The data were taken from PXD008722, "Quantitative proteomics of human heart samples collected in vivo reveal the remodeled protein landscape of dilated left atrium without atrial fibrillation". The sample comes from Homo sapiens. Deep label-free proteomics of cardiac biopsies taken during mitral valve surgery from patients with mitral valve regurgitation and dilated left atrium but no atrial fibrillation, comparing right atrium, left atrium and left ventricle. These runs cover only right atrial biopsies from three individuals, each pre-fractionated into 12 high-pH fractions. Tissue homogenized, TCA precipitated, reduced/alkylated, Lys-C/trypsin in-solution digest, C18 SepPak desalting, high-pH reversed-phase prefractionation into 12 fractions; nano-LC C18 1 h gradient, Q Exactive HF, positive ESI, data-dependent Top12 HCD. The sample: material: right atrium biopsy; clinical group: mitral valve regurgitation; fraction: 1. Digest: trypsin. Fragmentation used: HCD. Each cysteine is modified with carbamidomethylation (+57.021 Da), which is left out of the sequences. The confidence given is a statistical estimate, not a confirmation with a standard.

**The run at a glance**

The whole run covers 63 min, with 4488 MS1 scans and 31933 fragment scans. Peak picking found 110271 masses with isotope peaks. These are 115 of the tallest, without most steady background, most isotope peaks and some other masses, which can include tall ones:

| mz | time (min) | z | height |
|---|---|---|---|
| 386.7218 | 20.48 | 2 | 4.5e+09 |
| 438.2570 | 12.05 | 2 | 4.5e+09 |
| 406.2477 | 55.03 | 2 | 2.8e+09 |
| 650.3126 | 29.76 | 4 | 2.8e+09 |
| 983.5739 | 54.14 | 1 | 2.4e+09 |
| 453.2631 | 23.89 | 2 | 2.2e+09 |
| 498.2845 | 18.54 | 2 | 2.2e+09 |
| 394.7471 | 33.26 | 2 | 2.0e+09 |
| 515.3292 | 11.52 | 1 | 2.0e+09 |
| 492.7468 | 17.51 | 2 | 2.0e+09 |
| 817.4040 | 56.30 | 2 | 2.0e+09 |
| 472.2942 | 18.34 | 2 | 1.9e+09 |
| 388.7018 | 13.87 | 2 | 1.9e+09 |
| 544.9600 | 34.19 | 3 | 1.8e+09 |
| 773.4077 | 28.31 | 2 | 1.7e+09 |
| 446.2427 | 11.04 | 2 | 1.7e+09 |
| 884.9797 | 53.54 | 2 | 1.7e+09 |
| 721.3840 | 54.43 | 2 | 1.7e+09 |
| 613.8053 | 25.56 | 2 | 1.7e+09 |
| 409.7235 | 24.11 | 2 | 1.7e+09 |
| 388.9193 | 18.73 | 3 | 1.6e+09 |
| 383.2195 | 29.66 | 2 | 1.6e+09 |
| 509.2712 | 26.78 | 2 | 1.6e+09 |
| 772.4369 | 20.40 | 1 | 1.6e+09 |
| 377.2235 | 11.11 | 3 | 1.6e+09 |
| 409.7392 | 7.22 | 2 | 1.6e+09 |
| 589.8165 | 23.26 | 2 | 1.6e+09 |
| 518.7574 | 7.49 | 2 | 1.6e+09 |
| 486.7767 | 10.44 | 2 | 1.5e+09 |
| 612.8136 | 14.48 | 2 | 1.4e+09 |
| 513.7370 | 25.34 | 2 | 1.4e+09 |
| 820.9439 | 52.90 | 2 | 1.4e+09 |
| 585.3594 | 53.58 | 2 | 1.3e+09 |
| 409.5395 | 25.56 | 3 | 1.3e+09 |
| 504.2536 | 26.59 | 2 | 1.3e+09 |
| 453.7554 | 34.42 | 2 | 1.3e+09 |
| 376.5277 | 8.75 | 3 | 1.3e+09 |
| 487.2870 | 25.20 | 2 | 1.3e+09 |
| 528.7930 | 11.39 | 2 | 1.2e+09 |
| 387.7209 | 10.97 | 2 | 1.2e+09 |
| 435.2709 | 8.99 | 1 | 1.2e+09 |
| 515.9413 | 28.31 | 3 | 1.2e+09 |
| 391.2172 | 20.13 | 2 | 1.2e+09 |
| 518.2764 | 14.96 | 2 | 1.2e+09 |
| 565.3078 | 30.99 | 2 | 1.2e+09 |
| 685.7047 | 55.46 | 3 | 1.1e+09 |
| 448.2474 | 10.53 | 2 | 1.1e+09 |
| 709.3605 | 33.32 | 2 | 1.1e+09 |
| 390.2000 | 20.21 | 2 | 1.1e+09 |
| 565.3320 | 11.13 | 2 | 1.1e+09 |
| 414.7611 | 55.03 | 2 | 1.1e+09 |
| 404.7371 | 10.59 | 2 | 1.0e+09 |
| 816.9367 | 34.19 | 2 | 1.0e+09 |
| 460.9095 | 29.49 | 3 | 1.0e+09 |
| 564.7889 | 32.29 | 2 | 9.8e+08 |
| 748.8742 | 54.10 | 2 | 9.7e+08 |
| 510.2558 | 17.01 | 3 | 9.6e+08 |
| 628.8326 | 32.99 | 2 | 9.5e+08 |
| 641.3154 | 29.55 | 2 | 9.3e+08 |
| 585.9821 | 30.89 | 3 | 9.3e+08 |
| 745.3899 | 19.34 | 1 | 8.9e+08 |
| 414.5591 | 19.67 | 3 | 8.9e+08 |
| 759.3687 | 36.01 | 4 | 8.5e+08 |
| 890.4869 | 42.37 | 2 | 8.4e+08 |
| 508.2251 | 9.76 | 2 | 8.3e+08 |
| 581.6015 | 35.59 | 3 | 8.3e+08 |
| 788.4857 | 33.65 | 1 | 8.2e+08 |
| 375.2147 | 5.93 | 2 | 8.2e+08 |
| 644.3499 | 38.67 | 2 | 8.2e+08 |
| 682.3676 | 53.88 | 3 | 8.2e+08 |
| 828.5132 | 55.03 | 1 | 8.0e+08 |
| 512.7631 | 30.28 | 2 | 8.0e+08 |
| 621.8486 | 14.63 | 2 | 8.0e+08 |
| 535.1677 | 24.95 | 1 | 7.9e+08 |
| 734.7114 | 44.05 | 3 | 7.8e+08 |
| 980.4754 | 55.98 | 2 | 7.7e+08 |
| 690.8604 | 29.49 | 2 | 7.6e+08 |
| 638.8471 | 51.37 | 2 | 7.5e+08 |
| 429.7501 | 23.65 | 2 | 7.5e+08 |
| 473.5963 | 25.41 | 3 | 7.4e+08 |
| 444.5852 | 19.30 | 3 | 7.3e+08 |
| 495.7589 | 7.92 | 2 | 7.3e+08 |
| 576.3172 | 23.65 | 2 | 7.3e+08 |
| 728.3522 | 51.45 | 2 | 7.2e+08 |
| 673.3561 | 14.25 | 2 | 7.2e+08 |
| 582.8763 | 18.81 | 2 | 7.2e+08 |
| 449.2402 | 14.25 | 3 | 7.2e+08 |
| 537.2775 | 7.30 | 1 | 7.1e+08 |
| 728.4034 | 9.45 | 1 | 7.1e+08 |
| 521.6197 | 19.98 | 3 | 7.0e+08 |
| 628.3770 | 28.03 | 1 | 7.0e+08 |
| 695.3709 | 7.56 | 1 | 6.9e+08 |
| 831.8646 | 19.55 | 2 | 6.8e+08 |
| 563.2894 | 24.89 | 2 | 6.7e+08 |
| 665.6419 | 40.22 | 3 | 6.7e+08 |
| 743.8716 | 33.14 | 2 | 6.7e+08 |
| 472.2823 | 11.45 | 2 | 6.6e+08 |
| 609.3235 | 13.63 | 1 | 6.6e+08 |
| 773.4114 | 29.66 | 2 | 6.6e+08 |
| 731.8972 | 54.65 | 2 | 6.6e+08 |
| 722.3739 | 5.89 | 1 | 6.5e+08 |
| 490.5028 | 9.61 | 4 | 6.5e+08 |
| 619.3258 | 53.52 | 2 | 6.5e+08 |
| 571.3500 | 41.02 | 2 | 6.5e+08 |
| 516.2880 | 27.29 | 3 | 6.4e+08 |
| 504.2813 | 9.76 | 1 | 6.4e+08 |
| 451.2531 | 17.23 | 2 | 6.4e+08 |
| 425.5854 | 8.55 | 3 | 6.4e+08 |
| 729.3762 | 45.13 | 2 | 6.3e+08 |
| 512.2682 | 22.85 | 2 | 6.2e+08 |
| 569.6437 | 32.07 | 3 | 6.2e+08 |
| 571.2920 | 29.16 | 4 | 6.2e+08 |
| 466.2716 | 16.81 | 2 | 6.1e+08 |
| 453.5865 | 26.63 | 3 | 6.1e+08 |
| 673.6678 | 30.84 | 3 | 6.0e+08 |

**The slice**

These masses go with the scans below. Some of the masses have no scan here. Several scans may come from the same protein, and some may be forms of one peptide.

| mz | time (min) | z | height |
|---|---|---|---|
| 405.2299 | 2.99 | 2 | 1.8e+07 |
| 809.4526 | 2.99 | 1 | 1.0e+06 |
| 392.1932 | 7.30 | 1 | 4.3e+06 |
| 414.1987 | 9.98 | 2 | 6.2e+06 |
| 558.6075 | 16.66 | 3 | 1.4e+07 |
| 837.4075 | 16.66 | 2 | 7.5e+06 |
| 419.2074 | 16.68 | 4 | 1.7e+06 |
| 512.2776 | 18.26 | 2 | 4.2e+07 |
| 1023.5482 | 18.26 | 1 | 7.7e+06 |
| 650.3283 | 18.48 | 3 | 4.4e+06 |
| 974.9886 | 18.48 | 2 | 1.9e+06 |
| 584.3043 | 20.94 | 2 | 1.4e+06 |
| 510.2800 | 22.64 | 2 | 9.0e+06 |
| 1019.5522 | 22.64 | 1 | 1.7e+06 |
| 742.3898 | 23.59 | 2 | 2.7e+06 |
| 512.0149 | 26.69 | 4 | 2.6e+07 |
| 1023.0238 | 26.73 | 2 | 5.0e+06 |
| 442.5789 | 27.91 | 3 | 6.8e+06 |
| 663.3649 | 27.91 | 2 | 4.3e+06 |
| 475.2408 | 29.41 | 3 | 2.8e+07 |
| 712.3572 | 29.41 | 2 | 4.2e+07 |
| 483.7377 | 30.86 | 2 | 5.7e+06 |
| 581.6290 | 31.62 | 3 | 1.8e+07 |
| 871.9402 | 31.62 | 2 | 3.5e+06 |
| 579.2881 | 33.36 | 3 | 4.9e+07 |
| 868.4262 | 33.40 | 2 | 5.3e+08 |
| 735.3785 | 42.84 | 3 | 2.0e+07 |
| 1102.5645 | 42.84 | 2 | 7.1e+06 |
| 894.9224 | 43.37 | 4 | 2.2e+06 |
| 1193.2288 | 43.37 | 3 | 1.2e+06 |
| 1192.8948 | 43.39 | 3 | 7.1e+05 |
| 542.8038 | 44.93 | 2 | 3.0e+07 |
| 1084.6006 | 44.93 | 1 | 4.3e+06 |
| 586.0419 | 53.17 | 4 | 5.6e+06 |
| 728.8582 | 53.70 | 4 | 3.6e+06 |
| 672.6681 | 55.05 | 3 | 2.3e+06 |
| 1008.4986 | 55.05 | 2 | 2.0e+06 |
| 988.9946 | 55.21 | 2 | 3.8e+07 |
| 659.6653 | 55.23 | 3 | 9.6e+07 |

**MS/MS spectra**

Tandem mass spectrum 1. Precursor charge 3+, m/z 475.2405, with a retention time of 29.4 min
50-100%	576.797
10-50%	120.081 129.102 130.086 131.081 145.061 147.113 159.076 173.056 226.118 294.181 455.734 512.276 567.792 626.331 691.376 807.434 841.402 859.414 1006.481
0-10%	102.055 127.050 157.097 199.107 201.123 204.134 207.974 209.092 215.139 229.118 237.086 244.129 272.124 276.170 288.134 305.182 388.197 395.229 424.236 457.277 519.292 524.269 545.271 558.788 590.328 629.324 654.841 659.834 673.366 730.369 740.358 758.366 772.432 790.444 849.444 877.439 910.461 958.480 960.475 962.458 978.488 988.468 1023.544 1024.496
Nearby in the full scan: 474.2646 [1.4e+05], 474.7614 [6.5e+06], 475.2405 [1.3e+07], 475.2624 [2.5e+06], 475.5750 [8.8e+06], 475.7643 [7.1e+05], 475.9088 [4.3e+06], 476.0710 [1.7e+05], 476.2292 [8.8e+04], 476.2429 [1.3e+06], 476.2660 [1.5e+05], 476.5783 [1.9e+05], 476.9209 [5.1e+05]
Marked peaks: 576.797 y9^2; 129.102 y1-H2O; 512.276 y8^2; 147.113 y1; 567.792 y9-H2O^2; 120.081 imm. F; 130.086 y1-NH3; 455.734 y7^2; 626.331 y10^2; 173.056 b2; 145.061 a2; 294.181 y2; 215.139 internal LT; 654.841 y11^2; 395.229 y3; 201.123 internal VE-CO; 102.055 imm. E; 244.129 a3; 272.124 b3; 910.461 y7; 229.118 internal VE; 1023.544 y8; 157.097 internal GV; 276.170 y2-H2O; 524.269 y4
Sequence: DGVELTREETFK [99%]
Source protein: Myosin-binding protein C, cardiac-type (MYBPC3, Q14896)

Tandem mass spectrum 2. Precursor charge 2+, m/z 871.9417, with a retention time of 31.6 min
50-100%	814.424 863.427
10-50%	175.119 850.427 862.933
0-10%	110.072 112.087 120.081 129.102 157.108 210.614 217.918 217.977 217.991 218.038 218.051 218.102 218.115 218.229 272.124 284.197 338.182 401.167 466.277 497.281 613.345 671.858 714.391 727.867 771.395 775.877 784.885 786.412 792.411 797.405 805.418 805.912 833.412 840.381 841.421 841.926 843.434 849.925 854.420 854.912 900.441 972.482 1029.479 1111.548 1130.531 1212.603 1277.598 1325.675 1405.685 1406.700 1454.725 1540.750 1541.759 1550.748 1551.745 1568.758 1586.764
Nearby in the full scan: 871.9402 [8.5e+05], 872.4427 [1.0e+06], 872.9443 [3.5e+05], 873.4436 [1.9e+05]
Against scan 1, this peptide measures about 319.17 Da heavier. The peaks in common include that scan's b3. Moved by the same mass, divided by the ion's charge: that scan's y1 to 466.277 (y3 here), y2 to 613.345 (y4 here), y3 to 714.391 (y5 here), y4 to 843.434 (y6 here), y8^2 to 671.858 (y10^2 here).
Marked peaks: 814.424 y13^2; 863.427 parent-NH3^2; 175.119 y1; 862.933 parent-H2O^2; 671.858 y10^2; 805.912 y13-NH3^2; 714.391 y5; 1029.479 b9; 1212.603 y9-NH3; 843.434 y6; 272.124 b3; 972.482 y7; 1568.758 b13; 1277.598 b11; 784.885 b13^2; 401.167 b4; 1406.700 b12 M+1; 1405.685 b12; 1325.675 y10-NH3; 338.182 y2; 805.418 y13-H2O^2; 1111.548 y8-NH3; 900.441 b8; 1130.531 b10; 771.395 b7; 727.867 y11-NH3^2; 613.345 y4; 1551.745 b13-H2O M+1; 466.277 y3; 1550.748 b13-H2O; 1454.725 y11-NH3; 112.087 imm. R-NH3; 157.108 y1-H2O; 775.877 b13-H2O^2; 120.081 imm. F
Sequence: DGVELTREETFKYR [99%]
Source protein: Myosin-binding protein C, cardiac-type (MYBPC3, Q14896)

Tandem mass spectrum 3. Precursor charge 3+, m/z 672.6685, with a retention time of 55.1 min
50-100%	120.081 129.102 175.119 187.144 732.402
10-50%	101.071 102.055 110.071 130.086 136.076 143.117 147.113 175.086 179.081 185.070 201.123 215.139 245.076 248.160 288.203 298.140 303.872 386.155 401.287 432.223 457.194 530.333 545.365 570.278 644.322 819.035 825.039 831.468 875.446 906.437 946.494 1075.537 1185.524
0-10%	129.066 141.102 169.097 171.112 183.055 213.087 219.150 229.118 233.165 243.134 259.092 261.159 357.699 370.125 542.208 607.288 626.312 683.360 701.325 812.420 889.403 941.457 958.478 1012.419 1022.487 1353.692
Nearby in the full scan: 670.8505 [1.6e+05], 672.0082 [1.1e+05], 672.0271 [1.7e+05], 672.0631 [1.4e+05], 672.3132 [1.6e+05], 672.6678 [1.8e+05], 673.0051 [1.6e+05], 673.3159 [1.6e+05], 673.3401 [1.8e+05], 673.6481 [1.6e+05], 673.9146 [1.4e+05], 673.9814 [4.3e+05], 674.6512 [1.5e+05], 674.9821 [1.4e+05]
Marked peaks: 732.402 y5; 175.119 y1; 644.322 b6; 946.494 y7; 102.055 imm. E; 530.333 y4; 288.203 y2; 1075.537 y8; 831.468 y6; 401.287 y3; 298.140 internal EAP; 1185.524 b11; 357.699 y5-H2O^2; 812.420 b8; 542.208 internal PAEED; 941.457 b9; 626.312 b6-H2O
Sequence: DSKLEAPAEEDVW[Oxidation]EILR [90%]
Source protein: Myosin-binding protein C, cardiac-type (MYBPC3, Q14896)

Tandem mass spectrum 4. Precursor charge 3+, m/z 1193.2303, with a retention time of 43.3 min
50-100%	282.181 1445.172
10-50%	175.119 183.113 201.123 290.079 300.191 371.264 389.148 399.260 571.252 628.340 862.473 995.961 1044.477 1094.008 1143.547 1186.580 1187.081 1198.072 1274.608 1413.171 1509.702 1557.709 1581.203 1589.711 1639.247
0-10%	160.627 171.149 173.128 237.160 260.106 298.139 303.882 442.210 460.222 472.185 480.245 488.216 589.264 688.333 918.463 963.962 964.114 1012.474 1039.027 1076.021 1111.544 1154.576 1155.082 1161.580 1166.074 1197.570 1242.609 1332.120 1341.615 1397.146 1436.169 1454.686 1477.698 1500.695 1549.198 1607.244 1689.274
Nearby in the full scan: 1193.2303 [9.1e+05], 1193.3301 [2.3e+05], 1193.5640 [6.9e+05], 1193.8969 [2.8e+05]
Marked peaks: 1445.172 y25^2; 282.181 b3-H2O; 1589.711 y27^2; 1413.171 y25-CH4SO^2; 300.191 b3; 201.123 b2; 183.113 b2-H2O; 1557.709 y27-CH4SO^2; 1274.608 y22^2; 862.473 y7; 1509.702 y26^2; 1639.247 y28^2; 1143.547 y20^2; 399.260 b4; 389.148 internal VCE; 1044.477 y18^2; 1581.203 y27-NH3^2; 371.264 a4; 290.079 internal CE; 175.119 y1; 1094.008 y19^2; 260.106 internal VC; 1607.244 y28-CH4SO^2; 173.128 a2; 1477.698 y26-CH4SO^2; 480.245 y8-H2O^2; 1436.169 y25-H2O^2; 1332.120 y23^2; 1242.609 y22-CH4SO^2; 688.333 b6; 1500.695 y26-H2O^2; 460.222 internal TVVC; 1111.544 y20-CH4SO^2; 488.216 internal VVCE; 1012.474 y18-CH4SO^2
Sequence: VTVVCEPEDYVVVSTEM[Oxidation]QSSESKDTSLETRR selected as M+1 [90%]
Source protein: Bifunctional purine biosynthesis protein ATIC (ATIC, P31939)

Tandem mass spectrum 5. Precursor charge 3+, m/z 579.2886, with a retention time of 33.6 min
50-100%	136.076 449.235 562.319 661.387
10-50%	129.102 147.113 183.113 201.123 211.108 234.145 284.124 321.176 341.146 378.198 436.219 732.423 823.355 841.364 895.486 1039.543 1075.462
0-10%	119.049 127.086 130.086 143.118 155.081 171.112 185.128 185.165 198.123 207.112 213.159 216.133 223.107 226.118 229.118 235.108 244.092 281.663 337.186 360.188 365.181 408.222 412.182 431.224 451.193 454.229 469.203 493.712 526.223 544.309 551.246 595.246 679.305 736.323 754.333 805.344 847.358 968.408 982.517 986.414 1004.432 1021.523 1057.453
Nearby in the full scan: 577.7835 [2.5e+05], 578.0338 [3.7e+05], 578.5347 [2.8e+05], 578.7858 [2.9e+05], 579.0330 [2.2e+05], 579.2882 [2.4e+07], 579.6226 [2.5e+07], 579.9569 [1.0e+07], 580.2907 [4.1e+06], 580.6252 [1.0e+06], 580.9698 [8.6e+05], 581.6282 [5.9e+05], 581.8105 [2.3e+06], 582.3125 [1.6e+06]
Marked peaks: 136.076 imm. Y; 449.235 y5; 562.319 y6; 661.387 y7; 378.198 y4; 732.423 y8; 201.123 a2; 823.355 b9-H2O; 895.486 y9; 341.146 internal GPAD; 234.145 y2; 211.108 b2-H2O; 841.364 b9; 321.176 y3; 436.219 b5-H2O; 1075.462 b11; 1039.543 y11; 284.124 internal PAD; 147.113 y1; 129.102 y1-H2O; 185.165 internal VI-CO; 551.246 b6-H2O; 469.203 internal PADQG; 360.188 y4-H2O; 736.323 b8-H2O; 1004.432 b10; 229.118 b2; 155.081 internal GP; 235.108 internal YA; 143.118 internal AV-CO; 213.159 internal VI; 1057.453 b11-H2O; 365.181 b4-H2O; 281.663 y6^2; 207.112 internal YA-CO; 226.118 internal GPA; 171.112 internal AV; 986.414 b10-H2O; 412.182 internal PADQ; 127.086 internal GP-CO; 244.092 internal DQ; 431.224 y5-H2O; 754.333 b8; 216.133 y2-H2O; 982.517 y10; 454.229 b5; 544.309 y6-H2O; 679.305 b7-H2O; 185.128 internal IA; 1021.523 y11-H2O; 130.086 y1-NH3
Sequence: EVGPADQGSYAVIAGSSK [99%]
Source protein: Myosin-binding protein C, cardiac-type (MYBPC3, Q14896)

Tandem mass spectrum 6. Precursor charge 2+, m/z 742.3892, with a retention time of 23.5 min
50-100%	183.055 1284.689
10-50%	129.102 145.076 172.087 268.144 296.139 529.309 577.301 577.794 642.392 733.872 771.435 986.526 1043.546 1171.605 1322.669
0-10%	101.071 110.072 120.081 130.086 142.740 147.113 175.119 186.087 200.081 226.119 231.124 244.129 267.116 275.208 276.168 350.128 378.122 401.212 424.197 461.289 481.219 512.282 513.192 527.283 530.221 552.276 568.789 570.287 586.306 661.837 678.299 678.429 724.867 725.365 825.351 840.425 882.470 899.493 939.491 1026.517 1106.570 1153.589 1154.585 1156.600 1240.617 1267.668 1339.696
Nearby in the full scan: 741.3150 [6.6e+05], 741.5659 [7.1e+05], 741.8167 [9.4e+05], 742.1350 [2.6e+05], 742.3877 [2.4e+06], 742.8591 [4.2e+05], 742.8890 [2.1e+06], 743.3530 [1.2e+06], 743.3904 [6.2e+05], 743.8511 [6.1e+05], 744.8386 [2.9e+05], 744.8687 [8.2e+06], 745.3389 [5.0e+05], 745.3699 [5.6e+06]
Marked peaks: none
Sequence: no reliable match

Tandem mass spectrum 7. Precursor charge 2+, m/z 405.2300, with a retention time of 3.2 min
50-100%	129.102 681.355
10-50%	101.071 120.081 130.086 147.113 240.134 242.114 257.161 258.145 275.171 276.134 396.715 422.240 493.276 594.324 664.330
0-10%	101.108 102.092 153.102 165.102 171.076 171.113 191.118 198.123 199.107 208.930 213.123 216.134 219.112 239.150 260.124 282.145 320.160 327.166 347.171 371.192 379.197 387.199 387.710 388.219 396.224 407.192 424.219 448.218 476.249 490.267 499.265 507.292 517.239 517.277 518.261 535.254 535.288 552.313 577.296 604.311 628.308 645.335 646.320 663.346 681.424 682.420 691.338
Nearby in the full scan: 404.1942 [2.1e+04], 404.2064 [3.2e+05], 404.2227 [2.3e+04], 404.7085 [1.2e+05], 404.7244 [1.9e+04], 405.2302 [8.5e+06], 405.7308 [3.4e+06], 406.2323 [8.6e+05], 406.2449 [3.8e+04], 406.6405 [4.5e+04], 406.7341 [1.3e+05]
Marked peaks: 129.102 y1-H2O; 681.355 y6; 594.324 y5; 147.113 y1; 130.086 y1-NH3; 258.145 y2-NH3; 396.715 parent-NH3^2; 120.081 imm. F; 275.171 y2; 422.240 y3; 493.276 y4; 242.114 internal STA-H2O; 276.134 internal FQ; 257.161 y2-H2O; 101.071 imm. Q; 664.330 y6-NH3; 535.288 b5; 663.346 b6; 260.124 internal STA; 407.192 internal STAF; 198.123 b2-H2O; 388.219 b4; 371.192 b4-NH3; 101.108 a1; 646.320 b6-NH3; 645.335 b6-H2O; 396.224 parent-H2O^2; 518.261 b5-NH3; 320.160 internal TAF; 517.277 b5-H2O; 199.107 b2-NH3; 507.292 a5; 347.171 internal AFQ; 577.296 y5-NH3; 216.134 b2; 191.118 internal AF-CO; 476.249 y4-NH3; 448.218 internal TAFQ; 219.112 internal AF
Sequence: KSTAFQK [99%]
Source protein: Myosin-binding protein C, cardiac-type (MYBPC3, Q14896)

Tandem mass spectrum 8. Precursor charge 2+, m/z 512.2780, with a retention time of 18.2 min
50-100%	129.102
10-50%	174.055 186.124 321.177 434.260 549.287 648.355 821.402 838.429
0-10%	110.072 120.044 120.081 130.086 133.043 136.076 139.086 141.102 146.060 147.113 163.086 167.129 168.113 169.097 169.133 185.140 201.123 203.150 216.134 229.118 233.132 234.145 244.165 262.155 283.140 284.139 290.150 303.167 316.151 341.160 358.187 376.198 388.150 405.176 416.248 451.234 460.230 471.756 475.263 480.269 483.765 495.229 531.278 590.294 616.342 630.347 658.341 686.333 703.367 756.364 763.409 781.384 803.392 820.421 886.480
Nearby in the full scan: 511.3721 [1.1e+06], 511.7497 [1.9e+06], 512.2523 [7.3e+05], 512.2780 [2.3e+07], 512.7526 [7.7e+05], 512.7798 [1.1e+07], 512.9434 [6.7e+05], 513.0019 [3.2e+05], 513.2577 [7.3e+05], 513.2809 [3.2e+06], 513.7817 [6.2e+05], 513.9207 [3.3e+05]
Marked peaks: 129.102 y1-H2O; 838.429 y7; 648.355 y6; 186.124 b2; 549.287 y5; 434.260 y4; 321.177 y3; 821.402 y7-NH3; 234.145 y2; 147.113 y1; 169.097 b2-NH3; 376.198 b3; 130.086 y1-NH3; 405.176 internal W[Trp->Kynurenin]VD; 358.187 b3-H2O; 201.123 internal LS; 483.765 y8^2; 820.421 y7-H2O; 216.134 y2-H2O; 229.118 internal DL; 290.150 internal W[Trp->Kynurenin]V; 168.113 b2-H2O; 262.155 internal W[Trp->Kynurenin]V-CO; 416.248 y4-H2O; 590.294 b5; 316.151 internal DLS; 531.278 y5-H2O; 303.167 y3-H2O; 475.263 b4; 630.347 y6-H2O
Sequence: GKW[Trp->Kynurenin]VDLSSK [90%]
Source protein: Myosin-binding protein C, cardiac-type (MYBPC3, Q14896)

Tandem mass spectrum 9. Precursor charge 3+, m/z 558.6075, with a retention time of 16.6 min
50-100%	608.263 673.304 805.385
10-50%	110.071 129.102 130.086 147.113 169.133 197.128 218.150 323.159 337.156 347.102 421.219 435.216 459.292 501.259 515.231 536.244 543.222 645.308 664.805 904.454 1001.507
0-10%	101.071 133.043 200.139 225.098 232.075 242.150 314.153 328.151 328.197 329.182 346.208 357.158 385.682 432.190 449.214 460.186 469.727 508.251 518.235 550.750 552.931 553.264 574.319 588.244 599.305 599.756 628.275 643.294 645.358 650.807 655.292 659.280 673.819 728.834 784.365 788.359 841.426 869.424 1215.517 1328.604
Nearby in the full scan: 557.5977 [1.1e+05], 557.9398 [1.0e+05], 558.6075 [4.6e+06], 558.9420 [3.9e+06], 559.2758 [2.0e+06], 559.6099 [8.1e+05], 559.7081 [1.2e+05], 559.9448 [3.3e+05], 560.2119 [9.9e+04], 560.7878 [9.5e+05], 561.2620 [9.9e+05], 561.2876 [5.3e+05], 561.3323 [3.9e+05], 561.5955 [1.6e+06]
Marked peaks: 673.304 b5; 608.263 b10^2; 805.385 y7; 645.308 a5; 169.133 internal PV-CO; 421.219 a3; 501.259 y9^2; 110.071 imm. H; 129.102 y1-H2O; 536.244 b4; 337.156 b5^2; 218.150 y2; 904.454 y8; 1001.507 y9; 147.113 y1; 543.222 internal PVCAD; 435.216 b7^2; 459.292 y4; 664.805 b11^2; 347.102 internal CAD; 197.128 internal PV; 130.086 y1-NH3; 515.231 b8^2; 449.214 b3; 645.358 y6; 728.834 b12^2; 869.424 b7; 550.750 b9^2; 346.208 y3; 101.071 imm. Q; 385.682 b6^2; 574.319 y5; 357.158 internal PVC; 1215.517 b10; 329.182 y3-NH3; 460.186 internal CADL; 655.292 b5-H2O; 788.359 y7-NH3; 508.251 a4; 518.235 b4-H2O; 328.197 y3-H2O; 328.151 b5-H2O^2; 200.139 y2-H2O; 841.426 a7; 242.150 internal LQ; 553.264 parent-NH3^3 M+1; 133.043 imm. C(cam); 232.075 internal CA; 432.190 b3-NH3; 552.931 parent-NH3^3; 1328.604 b11; 225.098 internal SH; 599.756 b10-NH3^2
Sequence: RYESHPVCADLQAK [99%]
Source protein: MICOS complex subunit MIC19 (CHCHD3, Q9NX63)

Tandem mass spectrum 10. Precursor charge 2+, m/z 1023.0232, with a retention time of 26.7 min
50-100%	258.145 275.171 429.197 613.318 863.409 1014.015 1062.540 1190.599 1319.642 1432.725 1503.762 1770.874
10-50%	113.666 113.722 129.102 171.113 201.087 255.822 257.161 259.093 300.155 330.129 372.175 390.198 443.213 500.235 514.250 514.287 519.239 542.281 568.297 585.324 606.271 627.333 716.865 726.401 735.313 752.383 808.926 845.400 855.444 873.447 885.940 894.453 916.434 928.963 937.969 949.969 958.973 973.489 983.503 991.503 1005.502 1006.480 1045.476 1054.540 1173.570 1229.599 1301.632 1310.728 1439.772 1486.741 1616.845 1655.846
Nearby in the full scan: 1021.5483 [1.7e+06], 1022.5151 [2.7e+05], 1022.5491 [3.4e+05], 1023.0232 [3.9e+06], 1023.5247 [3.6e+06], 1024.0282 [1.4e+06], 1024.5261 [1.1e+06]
Marked peaks: 1319.642 y11; 1432.725 y12; 1503.762 y13; 1014.015 parent-H2O^2; 275.171 y2; 1770.874 b16; 613.318 b6; 863.409 y7; 258.145 y2-NH3; 1062.540 y9; 1190.599 y10; 429.197 b4; 991.503 y8; 606.271 y5; 735.313 y6; 885.940 b16^2; 257.161 y2-H2O; 443.213 internal AEEL; 1173.570 y10-NH3; 542.281 b5; 937.969 y16^2; 808.926 y14^2; 171.113 b2; 973.489 y17^2; 873.447 y15^2; 300.155 b3; 390.198 y3; 1439.772 b13; 330.129 internal AEE; 949.969 b17^2; 752.383 y13^2; 855.444 b8; 1310.728 b12; 726.401 b7; 1616.845 y14; 514.287 a5; 1054.540 b10; 1655.846 b15; 1301.632 y11-H2O; 259.093 internal EE; 129.102 y1-H2O; 372.175 internal EEL; 716.865 y12^2; 201.087 internal AE; 585.324 a6; 983.503 b9; 1486.741 y13-NH3; 928.963 y16-H2O^2; 845.400 y7-H2O; 519.239 y4
Sequence: VAEELALEQAKKESEDQK [99%]
Source protein: MICOS complex subunit MIC19 (CHCHD3, Q9NX63)

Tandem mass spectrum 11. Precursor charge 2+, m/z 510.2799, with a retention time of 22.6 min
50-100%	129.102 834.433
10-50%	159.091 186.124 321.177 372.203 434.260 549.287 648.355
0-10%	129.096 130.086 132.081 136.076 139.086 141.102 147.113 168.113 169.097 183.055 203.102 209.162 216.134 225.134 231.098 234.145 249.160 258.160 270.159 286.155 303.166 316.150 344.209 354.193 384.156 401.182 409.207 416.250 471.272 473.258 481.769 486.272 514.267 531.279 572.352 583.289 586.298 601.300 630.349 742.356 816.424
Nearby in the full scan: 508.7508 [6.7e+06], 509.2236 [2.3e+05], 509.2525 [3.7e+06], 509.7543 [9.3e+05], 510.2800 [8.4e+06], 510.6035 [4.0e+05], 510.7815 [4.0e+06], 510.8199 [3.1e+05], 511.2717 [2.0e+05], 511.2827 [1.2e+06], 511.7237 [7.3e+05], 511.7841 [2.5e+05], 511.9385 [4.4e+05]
Relative to scan 8, the neutral mass is about 4.00 Da lighter. The peaks in common include scan 8's b2, y1, y2, y3, y4, y5 and y6. Shifted by that mass, divided by the ion's charge: scan 8's b3 to 372.203, b4 to 471.272, b5 to 586.298, y7 to 834.433, y8^2 to 481.769.
Marked peaks: 129.102 y1-H2O; 834.433 y7; 186.124 b2; 648.355 y6; 549.287 y5; 434.260 y4; 321.177 y3; 159.091 imm. W; 372.203 b3; 234.145 y2; 401.182 internal WVD; 169.097 b2-NH3; 147.113 y1; 130.086 y1-NH3; 258.160 internal WV-CO; 816.424 y7-H2O; 409.207 y7-NH3^2; 344.209 a3; 514.267 internal WVDL; 168.113 b2-H2O; 354.193 b3-H2O; 286.155 internal WV; 481.769 y8^2; 471.272 b4; 216.134 y2-H2O; 303.166 y3-H2O; 630.349 y6-H2O; 531.279 y5-H2O; 473.258 y8-NH3^2; 316.150 internal DLS; 416.250 y4-H2O; 586.298 b5
Sequence: GKWVDLSSK [99%]
Source protein: Myosin-binding protein C, cardiac-type (MYBPC3, Q14896)

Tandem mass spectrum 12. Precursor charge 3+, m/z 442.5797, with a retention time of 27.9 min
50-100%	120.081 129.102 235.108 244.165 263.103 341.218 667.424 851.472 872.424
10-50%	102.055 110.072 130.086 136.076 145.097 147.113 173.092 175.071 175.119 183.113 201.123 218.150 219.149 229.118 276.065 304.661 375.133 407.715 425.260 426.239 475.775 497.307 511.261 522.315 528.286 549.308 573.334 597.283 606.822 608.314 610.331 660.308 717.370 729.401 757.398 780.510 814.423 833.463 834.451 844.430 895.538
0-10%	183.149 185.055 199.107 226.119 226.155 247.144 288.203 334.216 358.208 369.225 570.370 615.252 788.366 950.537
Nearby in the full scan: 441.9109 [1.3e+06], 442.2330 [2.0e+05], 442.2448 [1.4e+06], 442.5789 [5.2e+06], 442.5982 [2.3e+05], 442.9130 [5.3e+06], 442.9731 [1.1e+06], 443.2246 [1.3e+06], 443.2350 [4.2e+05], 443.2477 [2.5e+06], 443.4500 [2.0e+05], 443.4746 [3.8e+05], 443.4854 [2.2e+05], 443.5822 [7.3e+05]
Marked peaks: 851.472 y7; 341.218 y3; 129.102 y1-H2O; 120.081 imm. F; 244.165 y2; 606.822 y10^2; 426.239 y7^2; 511.261 internal PRQE; 549.308 y9^2; 201.123 a2; 229.118 b2; 147.113 y1; 130.086 y1-NH3; 834.451 y7-NH3; 475.775 y8^2; 608.314 internal PRQEP; 833.463 y7-H2O; 102.055 imm. E; 226.155 y2-H2O; 950.537 y8
Sequence: IDFVPRQEPPK [99%]
Source protein: Myosin-binding protein C, cardiac-type (MYBPC3, Q14896)

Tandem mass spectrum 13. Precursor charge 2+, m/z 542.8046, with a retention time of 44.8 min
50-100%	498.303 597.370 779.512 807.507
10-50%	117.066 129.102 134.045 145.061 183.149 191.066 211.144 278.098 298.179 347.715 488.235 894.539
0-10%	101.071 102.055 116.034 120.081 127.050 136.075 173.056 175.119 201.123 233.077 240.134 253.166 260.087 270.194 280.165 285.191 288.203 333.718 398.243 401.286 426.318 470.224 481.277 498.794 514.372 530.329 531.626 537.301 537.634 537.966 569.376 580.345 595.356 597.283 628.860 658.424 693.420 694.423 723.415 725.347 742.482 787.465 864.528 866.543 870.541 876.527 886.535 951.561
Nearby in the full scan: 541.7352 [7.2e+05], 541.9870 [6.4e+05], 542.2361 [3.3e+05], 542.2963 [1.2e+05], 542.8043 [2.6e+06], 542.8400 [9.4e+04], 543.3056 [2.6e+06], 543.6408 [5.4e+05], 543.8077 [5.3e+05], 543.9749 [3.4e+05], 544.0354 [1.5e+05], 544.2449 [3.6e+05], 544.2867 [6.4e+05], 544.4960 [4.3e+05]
Marked peaks: 597.370 b5; 498.303 b4; 779.512 a7; 807.507 b7; 191.066 y2; 145.061 internal SG; 134.045 y1; 278.098 y3; 347.715 b6^2; 183.149 internal PI-CO; 894.539 b8; 488.235 y5; 117.066 internal SG-CO; 211.144 internal PI; 866.543 a8; 876.527 b8-H2O; 694.423 b6; 173.056 y2-H2O; 260.087 y3-H2O; 569.376 a5; 253.166 b2-NH3; 470.224 y5-H2O; 201.123 internal IS; 127.050 internal SG-H2O; 951.561 b9; 270.194 b2; 580.345 b5-NH3; 116.034 y1-H2O; 481.277 b4-NH3
Sequence: LRLDVPISGD [99%]
Source protein: Myosin-binding protein C, cardiac-type (MYBPC3, Q14896)

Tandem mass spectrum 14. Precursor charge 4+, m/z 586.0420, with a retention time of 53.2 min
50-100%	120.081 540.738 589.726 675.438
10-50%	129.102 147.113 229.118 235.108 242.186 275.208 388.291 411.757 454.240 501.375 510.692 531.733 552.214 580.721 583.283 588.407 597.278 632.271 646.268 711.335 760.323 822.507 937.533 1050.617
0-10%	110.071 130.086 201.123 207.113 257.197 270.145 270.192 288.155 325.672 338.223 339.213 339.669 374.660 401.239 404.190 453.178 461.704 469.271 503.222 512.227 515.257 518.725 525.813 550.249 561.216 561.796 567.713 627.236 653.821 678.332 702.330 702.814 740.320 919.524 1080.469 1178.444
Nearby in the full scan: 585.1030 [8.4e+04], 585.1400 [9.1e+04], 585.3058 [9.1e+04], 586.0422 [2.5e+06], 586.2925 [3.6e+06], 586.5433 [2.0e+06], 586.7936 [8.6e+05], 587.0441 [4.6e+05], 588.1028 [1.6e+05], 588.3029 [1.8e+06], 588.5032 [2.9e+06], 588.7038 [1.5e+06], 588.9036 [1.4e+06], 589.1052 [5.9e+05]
Marked peaks: 589.726 b10^2; 120.081 imm. F; 540.738 b10-H3PO4^2; 675.438 y6; 580.721 b10-H2O^2; 937.533 y8; 711.335 b13-H3PO4^2; 129.102 y1-H2O; 588.407 y5; 760.323 b13^2; 646.268 b11^2; 822.507 y7; 597.278 b11-H3PO4^2; 552.214 b4; 275.208 y2; 454.240 b4-H3PO4; 411.757 y7^2; 388.291 y3; 235.108 internal FS; 229.118 internal LD; 242.186 internal LK; 147.113 y1; 1050.617 y9; 501.375 y4; 510.692 b8^2; 561.216 b9^2; 461.704 b8-H3PO4^2; 288.155 internal SSL; 512.227 b9-H3PO4^2; 338.223 y6^2; 270.145 internal SSL-H2O; 130.086 y1-NH3; 469.271 y8^2; 525.813 y9^2; 201.123 internal SL; 453.178 b7^2; 653.821 b12-H3PO4^2; 702.814 b12^2; 919.524 y8-H2O; 110.071 imm. H; 1178.444 b10; 404.190 b7-H3PO4^2; 1080.469 b10-H3PO4; 678.332 b6-H3PO4; 401.239 internal SSLL; 270.192 b2; 339.213 b3-H3PO4; 207.113 internal FS-CO; 339.669 b6-H3PO4^2; 257.197 y2-H2O
Sequence: RIS[Phospho]DSHEDTGILDFSSLLKK [95%]
Source protein: Myosin-binding protein C, cardiac-type (MYBPC3, Q14896)

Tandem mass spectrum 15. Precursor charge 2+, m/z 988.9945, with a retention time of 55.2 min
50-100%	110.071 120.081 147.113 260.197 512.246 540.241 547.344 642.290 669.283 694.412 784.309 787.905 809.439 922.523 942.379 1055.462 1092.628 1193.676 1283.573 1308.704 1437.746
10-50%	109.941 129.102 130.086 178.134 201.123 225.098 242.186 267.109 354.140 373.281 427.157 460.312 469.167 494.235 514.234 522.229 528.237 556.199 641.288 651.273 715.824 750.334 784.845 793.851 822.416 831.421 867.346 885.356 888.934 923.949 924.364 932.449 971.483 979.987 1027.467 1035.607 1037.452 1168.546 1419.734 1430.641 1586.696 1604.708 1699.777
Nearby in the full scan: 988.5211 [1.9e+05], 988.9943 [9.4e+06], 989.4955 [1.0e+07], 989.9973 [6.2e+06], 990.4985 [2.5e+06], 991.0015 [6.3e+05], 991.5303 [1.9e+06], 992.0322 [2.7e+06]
Marked peaks: 694.412 y6; 260.197 y2; 1055.462 b10; 669.283 b6; 1308.704 y12; 512.246 a5; 1437.746 y13; 540.241 b5; 784.309 b7; 147.113 y1; 922.523 y8; 1283.573 b12; 642.290 b12^2; 787.905 y14^2; 1092.628 y10; 1193.676 y11; 942.379 b9; 120.081 imm. F; 809.439 y7; 547.344 y5; 110.071 imm. H; 979.987 parent-H2O^2; 460.312 y4; 831.421 y15^2; 129.102 y1-H2O; 1168.546 b11; 932.449 y17^2; 130.086 y1-NH3; 885.356 b8; 522.229 b5-H2O; 373.281 y3; 225.098 internal SH; 888.934 y16^2; 641.288 a6; 1027.467 a10; 1586.696 b15-H2O; 469.167 internal DSHE; 867.346 b8-H2O; 201.123 b2; 1430.641 b13; 427.157 internal SDSH; 924.364 b9-H2O; 267.109 internal HE; 1035.607 y9; 715.824 b13^2; 354.140 internal SHE; 242.186 y2-H2O; 1037.452 b10-H2O; 651.273 b6-H2O; 1419.734 y13-H2O; 793.851 b15-H2O^2; 822.416 y15-H2O^2; 528.237 b10^2; 750.334 b14-H2O^2; 1604.708 b15; 1699.777 b16-H2O
Sequence: ISDSHEDTGILDFSSLLK [99%]
Source protein: Myosin-binding protein C, cardiac-type (MYBPC3, Q14896)

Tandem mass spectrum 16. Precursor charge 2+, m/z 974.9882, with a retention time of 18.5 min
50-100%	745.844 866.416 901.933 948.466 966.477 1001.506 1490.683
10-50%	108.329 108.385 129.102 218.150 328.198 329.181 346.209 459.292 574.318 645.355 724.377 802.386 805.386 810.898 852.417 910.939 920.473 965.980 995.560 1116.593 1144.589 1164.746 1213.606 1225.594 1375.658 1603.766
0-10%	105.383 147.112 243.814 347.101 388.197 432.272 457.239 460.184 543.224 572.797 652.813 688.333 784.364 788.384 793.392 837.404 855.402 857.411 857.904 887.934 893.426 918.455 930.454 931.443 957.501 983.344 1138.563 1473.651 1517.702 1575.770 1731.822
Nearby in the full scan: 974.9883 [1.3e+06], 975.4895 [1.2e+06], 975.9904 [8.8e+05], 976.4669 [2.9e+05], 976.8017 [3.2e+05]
Relative to scan 9, the neutral mass is about 275.16 Da heavier. The peaks in common include that scan's y1, y2, y3, y4, y5, y6, y7 and y9. Moved by the same mass, divided by the ion's charge: scan 9's b3 to 724.377 (b5 here), b5 to 948.466 (b7 here), b7 to 1144.589 (b9 here), b7^2 to 572.797 (b9^2 here), b8^2 to 652.813 (b10^2 here).
Marked peaks: 948.466 b7; 866.416 b14^2; 1001.506 y9; 1490.683 b12; 901.933 b15^2; 745.844 b12^2; 966.477 parent-NH3^2; 459.292 y4; 802.386 b13^2; 1144.589 b9; 965.980 parent-H2O^2; 805.386 y7; 724.377 b5; 920.473 a7; 1603.766 b13; 218.150 y2; 346.209 y3; 129.102 y1-H2O; 1225.594 y11; 645.355 y6; 329.181 y3-NH3; 1116.593 a9; 574.318 y5; 1375.658 b11; 328.198 y3-H2O; 432.272 b3; 543.224 internal PVCAD; 857.904 b14-NH3^2; 652.813 b10^2; 1138.563 y10; 147.112 y1; 793.392 b6-H2O; 837.404 y14^2; 857.411 b14-H2O^2; 688.333 b11^2; 931.443 b7-NH3; 893.426 b15-NH3^2; 930.454 b7-H2O; 1575.770 a13; 1517.702 y13; 572.797 b9^2; 347.101 internal CAD; 460.184 internal CADL; 1731.822 b14; 1473.651 b12-NH3
Sequence: FKRYESHPVCADLQAK [99%]
Source protein: MICOS complex subunit MIC19 (CHCHD3, Q9NX63)

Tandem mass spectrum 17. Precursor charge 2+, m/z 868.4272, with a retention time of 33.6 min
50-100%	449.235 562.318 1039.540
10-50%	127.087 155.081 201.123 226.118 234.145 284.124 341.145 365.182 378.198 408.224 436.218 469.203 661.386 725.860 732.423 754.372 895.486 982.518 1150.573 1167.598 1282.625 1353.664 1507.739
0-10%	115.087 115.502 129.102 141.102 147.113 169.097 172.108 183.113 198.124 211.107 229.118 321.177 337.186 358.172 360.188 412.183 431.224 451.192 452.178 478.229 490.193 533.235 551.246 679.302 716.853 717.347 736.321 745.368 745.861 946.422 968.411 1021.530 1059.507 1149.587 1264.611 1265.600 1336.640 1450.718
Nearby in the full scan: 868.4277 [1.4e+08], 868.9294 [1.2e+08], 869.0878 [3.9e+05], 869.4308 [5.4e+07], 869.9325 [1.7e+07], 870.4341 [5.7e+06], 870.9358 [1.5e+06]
The same neutral mass as scan 5, in a different charge state and at about the same time. The peaks in common include that scan's y4, y5, y6, y7, y8, y9, y10 and y11.
Marked peaks: 1039.540 y11; 449.235 y5; 562.318 y6; 1282.625 y13; 341.145 internal GPAD; 1167.598 y12; 378.198 y4; 725.860 y15^2; 754.372 y16^2; 982.518 y10; 895.486 y9; 732.423 y8; 284.124 internal PAD; 1150.573 y12-NH3; 661.386 y7; 155.081 internal GP; 201.123 a2; 1353.664 y14; 226.118 internal GPA; 436.218 b5-H2O; 469.203 internal PADQG; 365.182 b4-H2O; 127.087 internal GP-CO; 234.145 y2; 1507.739 y16; 211.107 b2-H2O; 551.246 b6-H2O; 412.183 internal PADQ; 736.321 b8-H2O; 321.177 y3; 141.102 internal PA-CO; 169.097 internal PA; 1450.718 y15; 745.861 y16-NH3^2; 147.113 y1; 745.368 y16-H2O^2; 1265.600 y13-NH3; 717.347 y15-NH3^2; 716.853 y15-H2O^2; 1149.587 y12-H2O; 679.302 b7-H2O; 1021.530 y11-H2O; 1264.611 y13-H2O; 229.118 b2; 431.224 y5-H2O; 129.102 y1-H2O; 1336.640 y14-NH3; 360.188 y4-H2O
Sequence: EVGPADQGSYAVIAGSSK [99%]
Source protein: Myosin-binding protein C, cardiac-type (MYBPC3, Q14896)

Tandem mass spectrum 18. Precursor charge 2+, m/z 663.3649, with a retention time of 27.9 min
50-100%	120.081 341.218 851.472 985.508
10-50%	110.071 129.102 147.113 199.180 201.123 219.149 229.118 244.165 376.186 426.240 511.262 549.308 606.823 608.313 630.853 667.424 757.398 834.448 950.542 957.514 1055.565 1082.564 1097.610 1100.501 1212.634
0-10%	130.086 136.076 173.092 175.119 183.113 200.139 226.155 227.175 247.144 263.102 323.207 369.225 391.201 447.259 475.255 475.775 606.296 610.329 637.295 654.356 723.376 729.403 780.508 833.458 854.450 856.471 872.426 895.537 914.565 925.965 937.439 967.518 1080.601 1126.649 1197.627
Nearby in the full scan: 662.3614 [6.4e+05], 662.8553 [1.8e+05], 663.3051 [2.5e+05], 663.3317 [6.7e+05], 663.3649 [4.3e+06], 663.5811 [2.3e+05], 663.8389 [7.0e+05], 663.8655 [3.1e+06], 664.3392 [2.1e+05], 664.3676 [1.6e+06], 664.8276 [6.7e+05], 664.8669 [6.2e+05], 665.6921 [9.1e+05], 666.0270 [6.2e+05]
The same neutral mass as scan 12, at another charge and at about the same time. The peaks in common include that scan's y2, y3, y7, y7^2, y8, y8^2, y9^2 and y10^2.
Marked peaks: 851.472 y7; 985.508 b8; 341.218 y3; 120.081 imm. F; 376.186 b3; 549.308 y9^2; 244.165 y2; 129.102 y1-H2O; 229.118 b2; 957.514 a8; 1212.634 y10; 511.262 internal PRQE; 147.113 y1; 1097.610 y9; 426.240 y7^2; 606.823 y10^2; 834.448 y7-NH3; 219.149 internal FV-CO; 1082.564 b9; 950.542 y8; 608.313 internal PRQEP; 201.123 a2; 833.458 y7-H2O; 130.086 y1-NH3; 226.155 y2-H2O; 323.207 y3-H2O; 447.259 a4; 475.775 y8^2; 263.102 internal DF; 475.255 b4; 247.144 internal FV; 654.356 parent-H2O^2; 856.471 b7
Sequence: IDFVPRQEPPK [99%]
Source protein: Myosin-binding protein C, cardiac-type (MYBPC3, Q14896)

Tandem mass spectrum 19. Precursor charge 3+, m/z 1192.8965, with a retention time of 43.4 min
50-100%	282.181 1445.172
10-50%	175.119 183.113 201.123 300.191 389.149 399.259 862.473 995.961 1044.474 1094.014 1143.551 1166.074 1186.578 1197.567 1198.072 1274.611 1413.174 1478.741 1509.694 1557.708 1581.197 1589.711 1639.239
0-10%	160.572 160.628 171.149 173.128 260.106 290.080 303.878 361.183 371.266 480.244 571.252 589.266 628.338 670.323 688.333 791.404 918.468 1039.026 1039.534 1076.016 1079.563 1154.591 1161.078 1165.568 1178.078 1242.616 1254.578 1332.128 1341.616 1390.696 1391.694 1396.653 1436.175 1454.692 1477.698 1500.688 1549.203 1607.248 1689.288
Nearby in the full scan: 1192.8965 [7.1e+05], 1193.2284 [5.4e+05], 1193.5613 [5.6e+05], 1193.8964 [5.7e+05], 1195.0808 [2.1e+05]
Marked peaks: 1445.172 y25^2; 282.181 b3-H2O; 1589.711 y27^2; 1413.174 y25-CH4SO^2; 1509.694 y26^2; 300.191 b3; 1274.611 y22^2; 1557.708 y27-CH4SO^2; 183.113 b2-H2O; 201.123 b2; 1639.239 y28^2; 175.119 y1; 862.473 y7; 1143.551 y20^2; 1094.014 y19^2; 399.259 b4; 1044.474 y18^2; 389.149 internal VCE; 1581.197 y27-NH3^2; 173.128 a2; 260.106 internal VC; 371.266 a4; 1500.688 y26-H2O^2; 290.080 internal CE; 1477.698 y26-CH4SO^2; 1607.248 y28-CH4SO^2; 1436.175 y25-H2O^2; 1396.653 y24^2; 480.244 y8-H2O^2; 1332.128 y23^2; 688.333 b6; 1242.616 y22-CH4SO^2; 1391.694 y12-H2O M+1; 1390.696 y12-H2O; 670.323 b6-H2O
Sequence: VTVVCEPEDYVVVSTEM[Oxidation]QSSESKDTSLETRR [90%]
Source protein: Bifunctional purine biosynthesis protein ATIC (ATIC, P31939)

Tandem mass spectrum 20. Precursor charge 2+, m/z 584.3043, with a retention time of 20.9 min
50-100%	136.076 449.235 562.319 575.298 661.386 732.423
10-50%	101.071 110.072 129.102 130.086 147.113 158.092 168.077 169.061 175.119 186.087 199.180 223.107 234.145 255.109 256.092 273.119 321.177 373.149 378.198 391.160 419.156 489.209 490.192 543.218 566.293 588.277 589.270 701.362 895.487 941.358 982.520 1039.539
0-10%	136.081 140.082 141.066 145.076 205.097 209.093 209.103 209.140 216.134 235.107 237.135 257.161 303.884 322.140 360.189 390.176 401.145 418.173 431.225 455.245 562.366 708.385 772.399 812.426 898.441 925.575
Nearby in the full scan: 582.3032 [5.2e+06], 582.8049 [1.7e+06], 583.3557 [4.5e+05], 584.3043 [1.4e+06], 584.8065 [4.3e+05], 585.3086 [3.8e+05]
Relative to scan 17, the neutral mass is about 568.25 Da lighter. Recurring here: that scan's y4, y5, y6, y7, y8, y9, y10 and y11.
Marked peaks: 562.319 y6; 575.298 parent-H2O^2; 449.235 y5; 732.423 y8; 661.386 y7; 136.076 imm. Y; 490.192 b5-NH3; 419.156 b4-NH3; 129.102 y1-H2O; 378.198 y4; 982.520 y10; 186.087 b2; 168.077 b2-H2O; 234.145 y2; 588.277 b6-H2O; 895.487 y9; 1039.539 y11; 147.113 y1; 101.071 a1; 321.177 y3; 489.209 b5-H2O; 255.109 b3-H2O; 701.362 b7-H2O; 273.119 b3; 256.092 b3-NH3; 130.086 y1-NH3; 169.061 b2-NH3; 158.092 a2; 418.173 b4-H2O; 360.189 y4-H2O; 235.107 internal YA; 431.225 y5-H2O; 322.140 internal SYA; 216.134 y2-H2O; 772.399 b8-H2O
Sequence: QGSYAVIAGSSK [99%]
Source protein: Myosin-binding protein C, cardiac-type (MYBPC3, Q14896)

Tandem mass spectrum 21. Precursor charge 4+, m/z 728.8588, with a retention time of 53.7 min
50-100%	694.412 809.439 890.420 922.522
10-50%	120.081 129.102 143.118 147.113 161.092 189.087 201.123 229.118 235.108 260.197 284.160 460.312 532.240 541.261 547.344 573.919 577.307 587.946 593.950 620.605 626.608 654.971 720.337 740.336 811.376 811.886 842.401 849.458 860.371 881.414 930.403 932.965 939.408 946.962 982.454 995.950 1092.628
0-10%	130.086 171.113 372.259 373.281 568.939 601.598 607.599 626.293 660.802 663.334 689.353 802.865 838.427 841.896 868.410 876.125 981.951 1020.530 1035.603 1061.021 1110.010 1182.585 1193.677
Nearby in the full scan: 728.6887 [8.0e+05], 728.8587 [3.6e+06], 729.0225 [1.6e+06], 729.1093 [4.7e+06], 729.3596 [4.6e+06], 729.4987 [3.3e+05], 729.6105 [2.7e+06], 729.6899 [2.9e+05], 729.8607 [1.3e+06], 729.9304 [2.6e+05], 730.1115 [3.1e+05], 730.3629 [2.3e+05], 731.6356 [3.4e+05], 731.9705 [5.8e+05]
Relative to scan 15, the neutral mass is about 935.43 Da heavier. The peaks in common include scan 15's y4, y5, y6, y7, y8, y9, y10 and y11. Moved by the same mass, divided by the ion's charge: scan 15's b10^2 to 995.950 (b19^2 here), b12^2 to 1110.010 (b21^2 here).
Marked peaks: 809.439 y7; 922.522 y8; 890.420 b18-H3PO4^2; 694.412 y6; 939.408 b18^2; 120.081 imm. F; 547.344 y5; 626.608 b18^3; 946.962 b19-H3PO4^2; 930.403 b18-H2O^2; 143.118 internal GI-CO; 189.087 b2; 995.950 b19^2; 147.113 y1; 573.919 b16^3; 284.160 b3-H2O; 161.092 a2; 1092.628 y10; 229.118 internal LD; 129.102 y1-H2O; 260.197 y2; 460.312 y4; 577.307 b12-H3PO4^2; 860.371 b16^2; 201.123 internal SL; 740.336 b21^3; 235.108 internal FS; 171.113 internal GI; 130.086 y1-NH3; 1061.021 b21-H3PO4^2; 1035.603 y9; 802.865 b15^2; 1193.677 y11; 689.353 b14-H3PO4^2; 607.599 b17^3; 660.802 b13-H2O^2; 373.281 y3; 626.293 b12^2; 1110.010 b21^2
Sequence: TSLAGGGRRIS[Phospho]DSHEDTGILDFSSLLK [75%]; else TS[Phospho]LAGGGRRISDSHEDTGILDFSSLLK [10%]
Source protein: Myosin-binding protein C, cardiac-type (MYBPC3, Q14896), if the peptide is right

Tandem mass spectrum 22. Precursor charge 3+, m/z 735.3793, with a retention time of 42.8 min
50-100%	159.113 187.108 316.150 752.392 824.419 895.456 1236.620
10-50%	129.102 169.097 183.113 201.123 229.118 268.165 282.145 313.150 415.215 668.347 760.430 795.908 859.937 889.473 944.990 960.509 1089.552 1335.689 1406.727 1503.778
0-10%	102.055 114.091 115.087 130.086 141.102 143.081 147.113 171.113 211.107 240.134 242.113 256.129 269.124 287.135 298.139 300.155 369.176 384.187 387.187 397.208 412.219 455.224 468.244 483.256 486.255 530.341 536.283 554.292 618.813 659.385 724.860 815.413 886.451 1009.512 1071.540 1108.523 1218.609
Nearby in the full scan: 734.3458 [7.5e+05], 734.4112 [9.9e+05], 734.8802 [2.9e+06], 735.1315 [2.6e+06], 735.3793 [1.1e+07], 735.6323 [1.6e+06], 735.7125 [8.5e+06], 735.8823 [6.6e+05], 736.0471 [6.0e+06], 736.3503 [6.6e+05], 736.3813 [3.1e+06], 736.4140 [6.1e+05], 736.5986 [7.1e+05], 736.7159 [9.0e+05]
Marked peaks: 159.113 a2; 1236.620 y11; 752.392 y14^2; 187.108 b2; 316.150 b3; 895.456 y18^2; 824.419 y16^2; 859.937 y17^2; 960.509 y9; 1089.552 y10; 1503.778 y14; 201.123 internal VE-CO; 1335.689 y12; 229.118 internal VE; 795.908 y15^2; 169.097 b2-H2O; 889.473 y8; 760.430 y7; 944.990 y19^2; 268.165 internal PAV; 129.102 y1-H2O; 313.150 internal AGSP; 415.215 b4; 1406.727 y13; 282.145 internal EVA-H2O; 668.347 y12^2; 147.113 y1; 1009.512 y20^2; 530.341 y5; 618.813 y11^2; 815.413 y16-H2O^2; 300.155 internal EVA; 102.055 imm. E; 468.244 b5-H2O; 886.451 y18-H2O^2; 242.113 internal GSP; 287.135 internal AAGS; 486.255 b5; 298.139 b3-H2O; 256.129 internal SPA; 143.081 internal AA; 171.113 internal VA; 1071.540 y10-H2O; 659.385 y6; 1218.609 y11-H2O; 130.086 y1-NH3; 115.087 internal AA-CO; 211.107 internal VE-H2O; 397.208 b4-H2O
Sequence: SVEVAAGSPAVFEAETERAGVK [99%]
Source protein: Myosin-binding protein C, cardiac-type (MYBPC3, Q14896)

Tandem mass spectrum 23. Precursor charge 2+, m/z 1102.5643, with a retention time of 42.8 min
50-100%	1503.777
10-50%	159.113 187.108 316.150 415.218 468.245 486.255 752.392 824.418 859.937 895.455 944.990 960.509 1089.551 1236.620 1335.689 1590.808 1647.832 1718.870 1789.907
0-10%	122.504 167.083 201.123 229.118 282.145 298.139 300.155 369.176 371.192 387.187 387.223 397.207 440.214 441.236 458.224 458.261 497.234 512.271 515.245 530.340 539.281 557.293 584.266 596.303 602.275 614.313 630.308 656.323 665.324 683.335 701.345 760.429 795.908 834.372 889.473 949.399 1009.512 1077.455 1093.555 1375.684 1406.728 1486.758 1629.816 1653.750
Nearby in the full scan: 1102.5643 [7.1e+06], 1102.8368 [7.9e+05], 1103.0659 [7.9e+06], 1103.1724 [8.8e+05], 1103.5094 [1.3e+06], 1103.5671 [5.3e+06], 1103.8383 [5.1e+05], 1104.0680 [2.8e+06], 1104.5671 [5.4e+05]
The same neutral mass as scan 22, in a different charge state and at about the same time. The peaks in common include that scan's y14, y14^2, y15^2, y16^2, y17^2, y18^2, y19^2 and y20^2.
Marked peaks: 1503.777 y14; 1647.832 y16; 316.150 b3; 1236.620 y11; 1718.870 y17; 1789.907 y18; 187.108 b2; 415.218 b4; 752.392 y14^2; 1590.808 y15; 960.509 y9; 486.255 b5; 468.245 b5-H2O; 824.418 y16^2; 1089.551 y10; 159.113 a2; 895.455 y18^2; 859.937 y17^2; 1335.689 y12; 944.990 y19^2; 1093.555 parent-H2O^2; 701.345 b8; 760.429 y7; 683.335 b8-H2O; 1009.512 y20^2; 539.281 b6-H2O; 795.908 y15^2; 614.313 b7; 229.118 internal VE; 530.340 y5; 1406.728 y13; 889.473 y8; 596.303 b7-H2O; 557.293 b6; 397.207 b4-H2O; 387.223 a4; 300.155 internal EVA; 458.261 a5; 1486.758 y14-NH3; 282.145 internal EVA-H2O; 371.192 internal EVAA; 201.123 internal VE-CO; 1629.816 y16-H2O; 298.139 b3-H2O
Sequence: SVEVAAGSPAVFEAETERAGVK [99%]
Source protein: Myosin-binding protein C, cardiac-type (MYBPC3, Q14896)

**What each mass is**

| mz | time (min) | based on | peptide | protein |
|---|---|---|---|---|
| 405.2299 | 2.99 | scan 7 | KSTAFQK | MYBPC3 |
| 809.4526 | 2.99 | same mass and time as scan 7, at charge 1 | KSTAFQK | MYBPC3 |
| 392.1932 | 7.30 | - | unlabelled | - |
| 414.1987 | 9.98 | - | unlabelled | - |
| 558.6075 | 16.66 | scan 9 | RYESHPVCADLQAK | CHCHD3 |
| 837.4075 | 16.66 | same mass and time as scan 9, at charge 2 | RYESHPVCADLQAK | CHCHD3 |
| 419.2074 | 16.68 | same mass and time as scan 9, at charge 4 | RYESHPVCADLQAK | CHCHD3 |
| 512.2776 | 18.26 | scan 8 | GKW[Trp->Kynurenin]VDLSSK | MYBPC3 |
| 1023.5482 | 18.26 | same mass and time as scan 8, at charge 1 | GKW[Trp->Kynurenin]VDLSSK | MYBPC3 |
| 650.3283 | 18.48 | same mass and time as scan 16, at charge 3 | FKRYESHPVCADLQAK | CHCHD3 |
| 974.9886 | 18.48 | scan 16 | FKRYESHPVCADLQAK | CHCHD3 |
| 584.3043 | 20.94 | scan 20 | QGSYAVIAGSSK | MYBPC3 |
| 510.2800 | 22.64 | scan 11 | GKWVDLSSK | MYBPC3 |
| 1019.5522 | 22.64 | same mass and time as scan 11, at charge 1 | GKWVDLSSK | MYBPC3 |
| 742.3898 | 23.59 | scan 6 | unlabelled | - |
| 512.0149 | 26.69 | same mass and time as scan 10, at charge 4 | VAEELALEQAKKESEDQK | CHCHD3 |
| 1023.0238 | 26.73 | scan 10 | VAEELALEQAKKESEDQK | CHCHD3 |
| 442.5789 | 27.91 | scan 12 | IDFVPRQEPPK | MYBPC3 |
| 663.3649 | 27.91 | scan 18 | IDFVPRQEPPK | MYBPC3 |
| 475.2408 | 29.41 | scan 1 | DGVELTREETFK | MYBPC3 |
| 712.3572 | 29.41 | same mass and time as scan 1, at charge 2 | DGVELTREETFK | MYBPC3 |
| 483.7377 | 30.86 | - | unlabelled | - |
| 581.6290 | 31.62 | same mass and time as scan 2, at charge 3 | DGVELTREETFKYR | MYBPC3 |
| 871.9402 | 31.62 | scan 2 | DGVELTREETFKYR | MYBPC3 |
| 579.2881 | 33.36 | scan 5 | EVGPADQGSYAVIAGSSK | MYBPC3 |
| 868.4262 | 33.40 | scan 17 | EVGPADQGSYAVIAGSSK | MYBPC3 |
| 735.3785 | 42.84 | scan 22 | SVEVAAGSPAVFEAETERAGVK | MYBPC3 |
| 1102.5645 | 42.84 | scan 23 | SVEVAAGSPAVFEAETERAGVK | MYBPC3 |
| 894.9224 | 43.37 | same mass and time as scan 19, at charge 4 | VTVVCEPEDYVVVSTEM[Oxidation]QSSESKDTSLETRR | ATIC |
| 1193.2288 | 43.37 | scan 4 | VTVVCEPEDYVVVSTEM[Oxidation]QSSESKDTSLETRR selected as M+1 | ATIC |
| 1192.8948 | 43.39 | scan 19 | VTVVCEPEDYVVVSTEM[Oxidation]QSSESKDTSLETRR | ATIC |
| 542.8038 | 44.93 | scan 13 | LRLDVPISGD | MYBPC3 |
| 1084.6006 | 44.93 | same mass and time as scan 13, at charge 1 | LRLDVPISGD | MYBPC3 |
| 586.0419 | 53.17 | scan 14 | RIS[Phospho]DSHEDTGILDFSSLLKK | MYBPC3 |
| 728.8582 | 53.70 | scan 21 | TSLAGGGRRIS[Phospho]DSHEDTGILDFSSLLK (uncertain) | MYBPC3, if the peptide is right |
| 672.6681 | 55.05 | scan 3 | DSKLEAPAEEDVW[Oxidation]EILR | MYBPC3 |
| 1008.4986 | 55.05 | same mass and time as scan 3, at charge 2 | DSKLEAPAEEDVW[Oxidation]EILR | MYBPC3 |
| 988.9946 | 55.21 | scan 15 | ISDSHEDTGILDFSSLLK | MYBPC3 |
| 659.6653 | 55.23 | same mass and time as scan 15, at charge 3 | ISDSHEDTGILDFSSLLK | MYBPC3 |

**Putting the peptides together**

- Scans 1, 2, 3, 5, 7, 8, 11, 12, 13, 14, 15, 17, 18, 20, 22 and 23: 12 peptides of Myosin-binding protein C, cardiac-type (MYBPC3, Q14896). These scans cover residues 18-39, 70-87, 194-202, 282-301, 310-326, 361-367, 489-502, 636-646 and 667-676 of its 1274 residues. Scan 21 may belong here too.
- Scans 9, 10 and 16: 3 peptides of MICOS complex subunit MIC19 (CHCHD3, Q9NX63). These scans cover residues 66-83 and 174-189 of its 227 residues.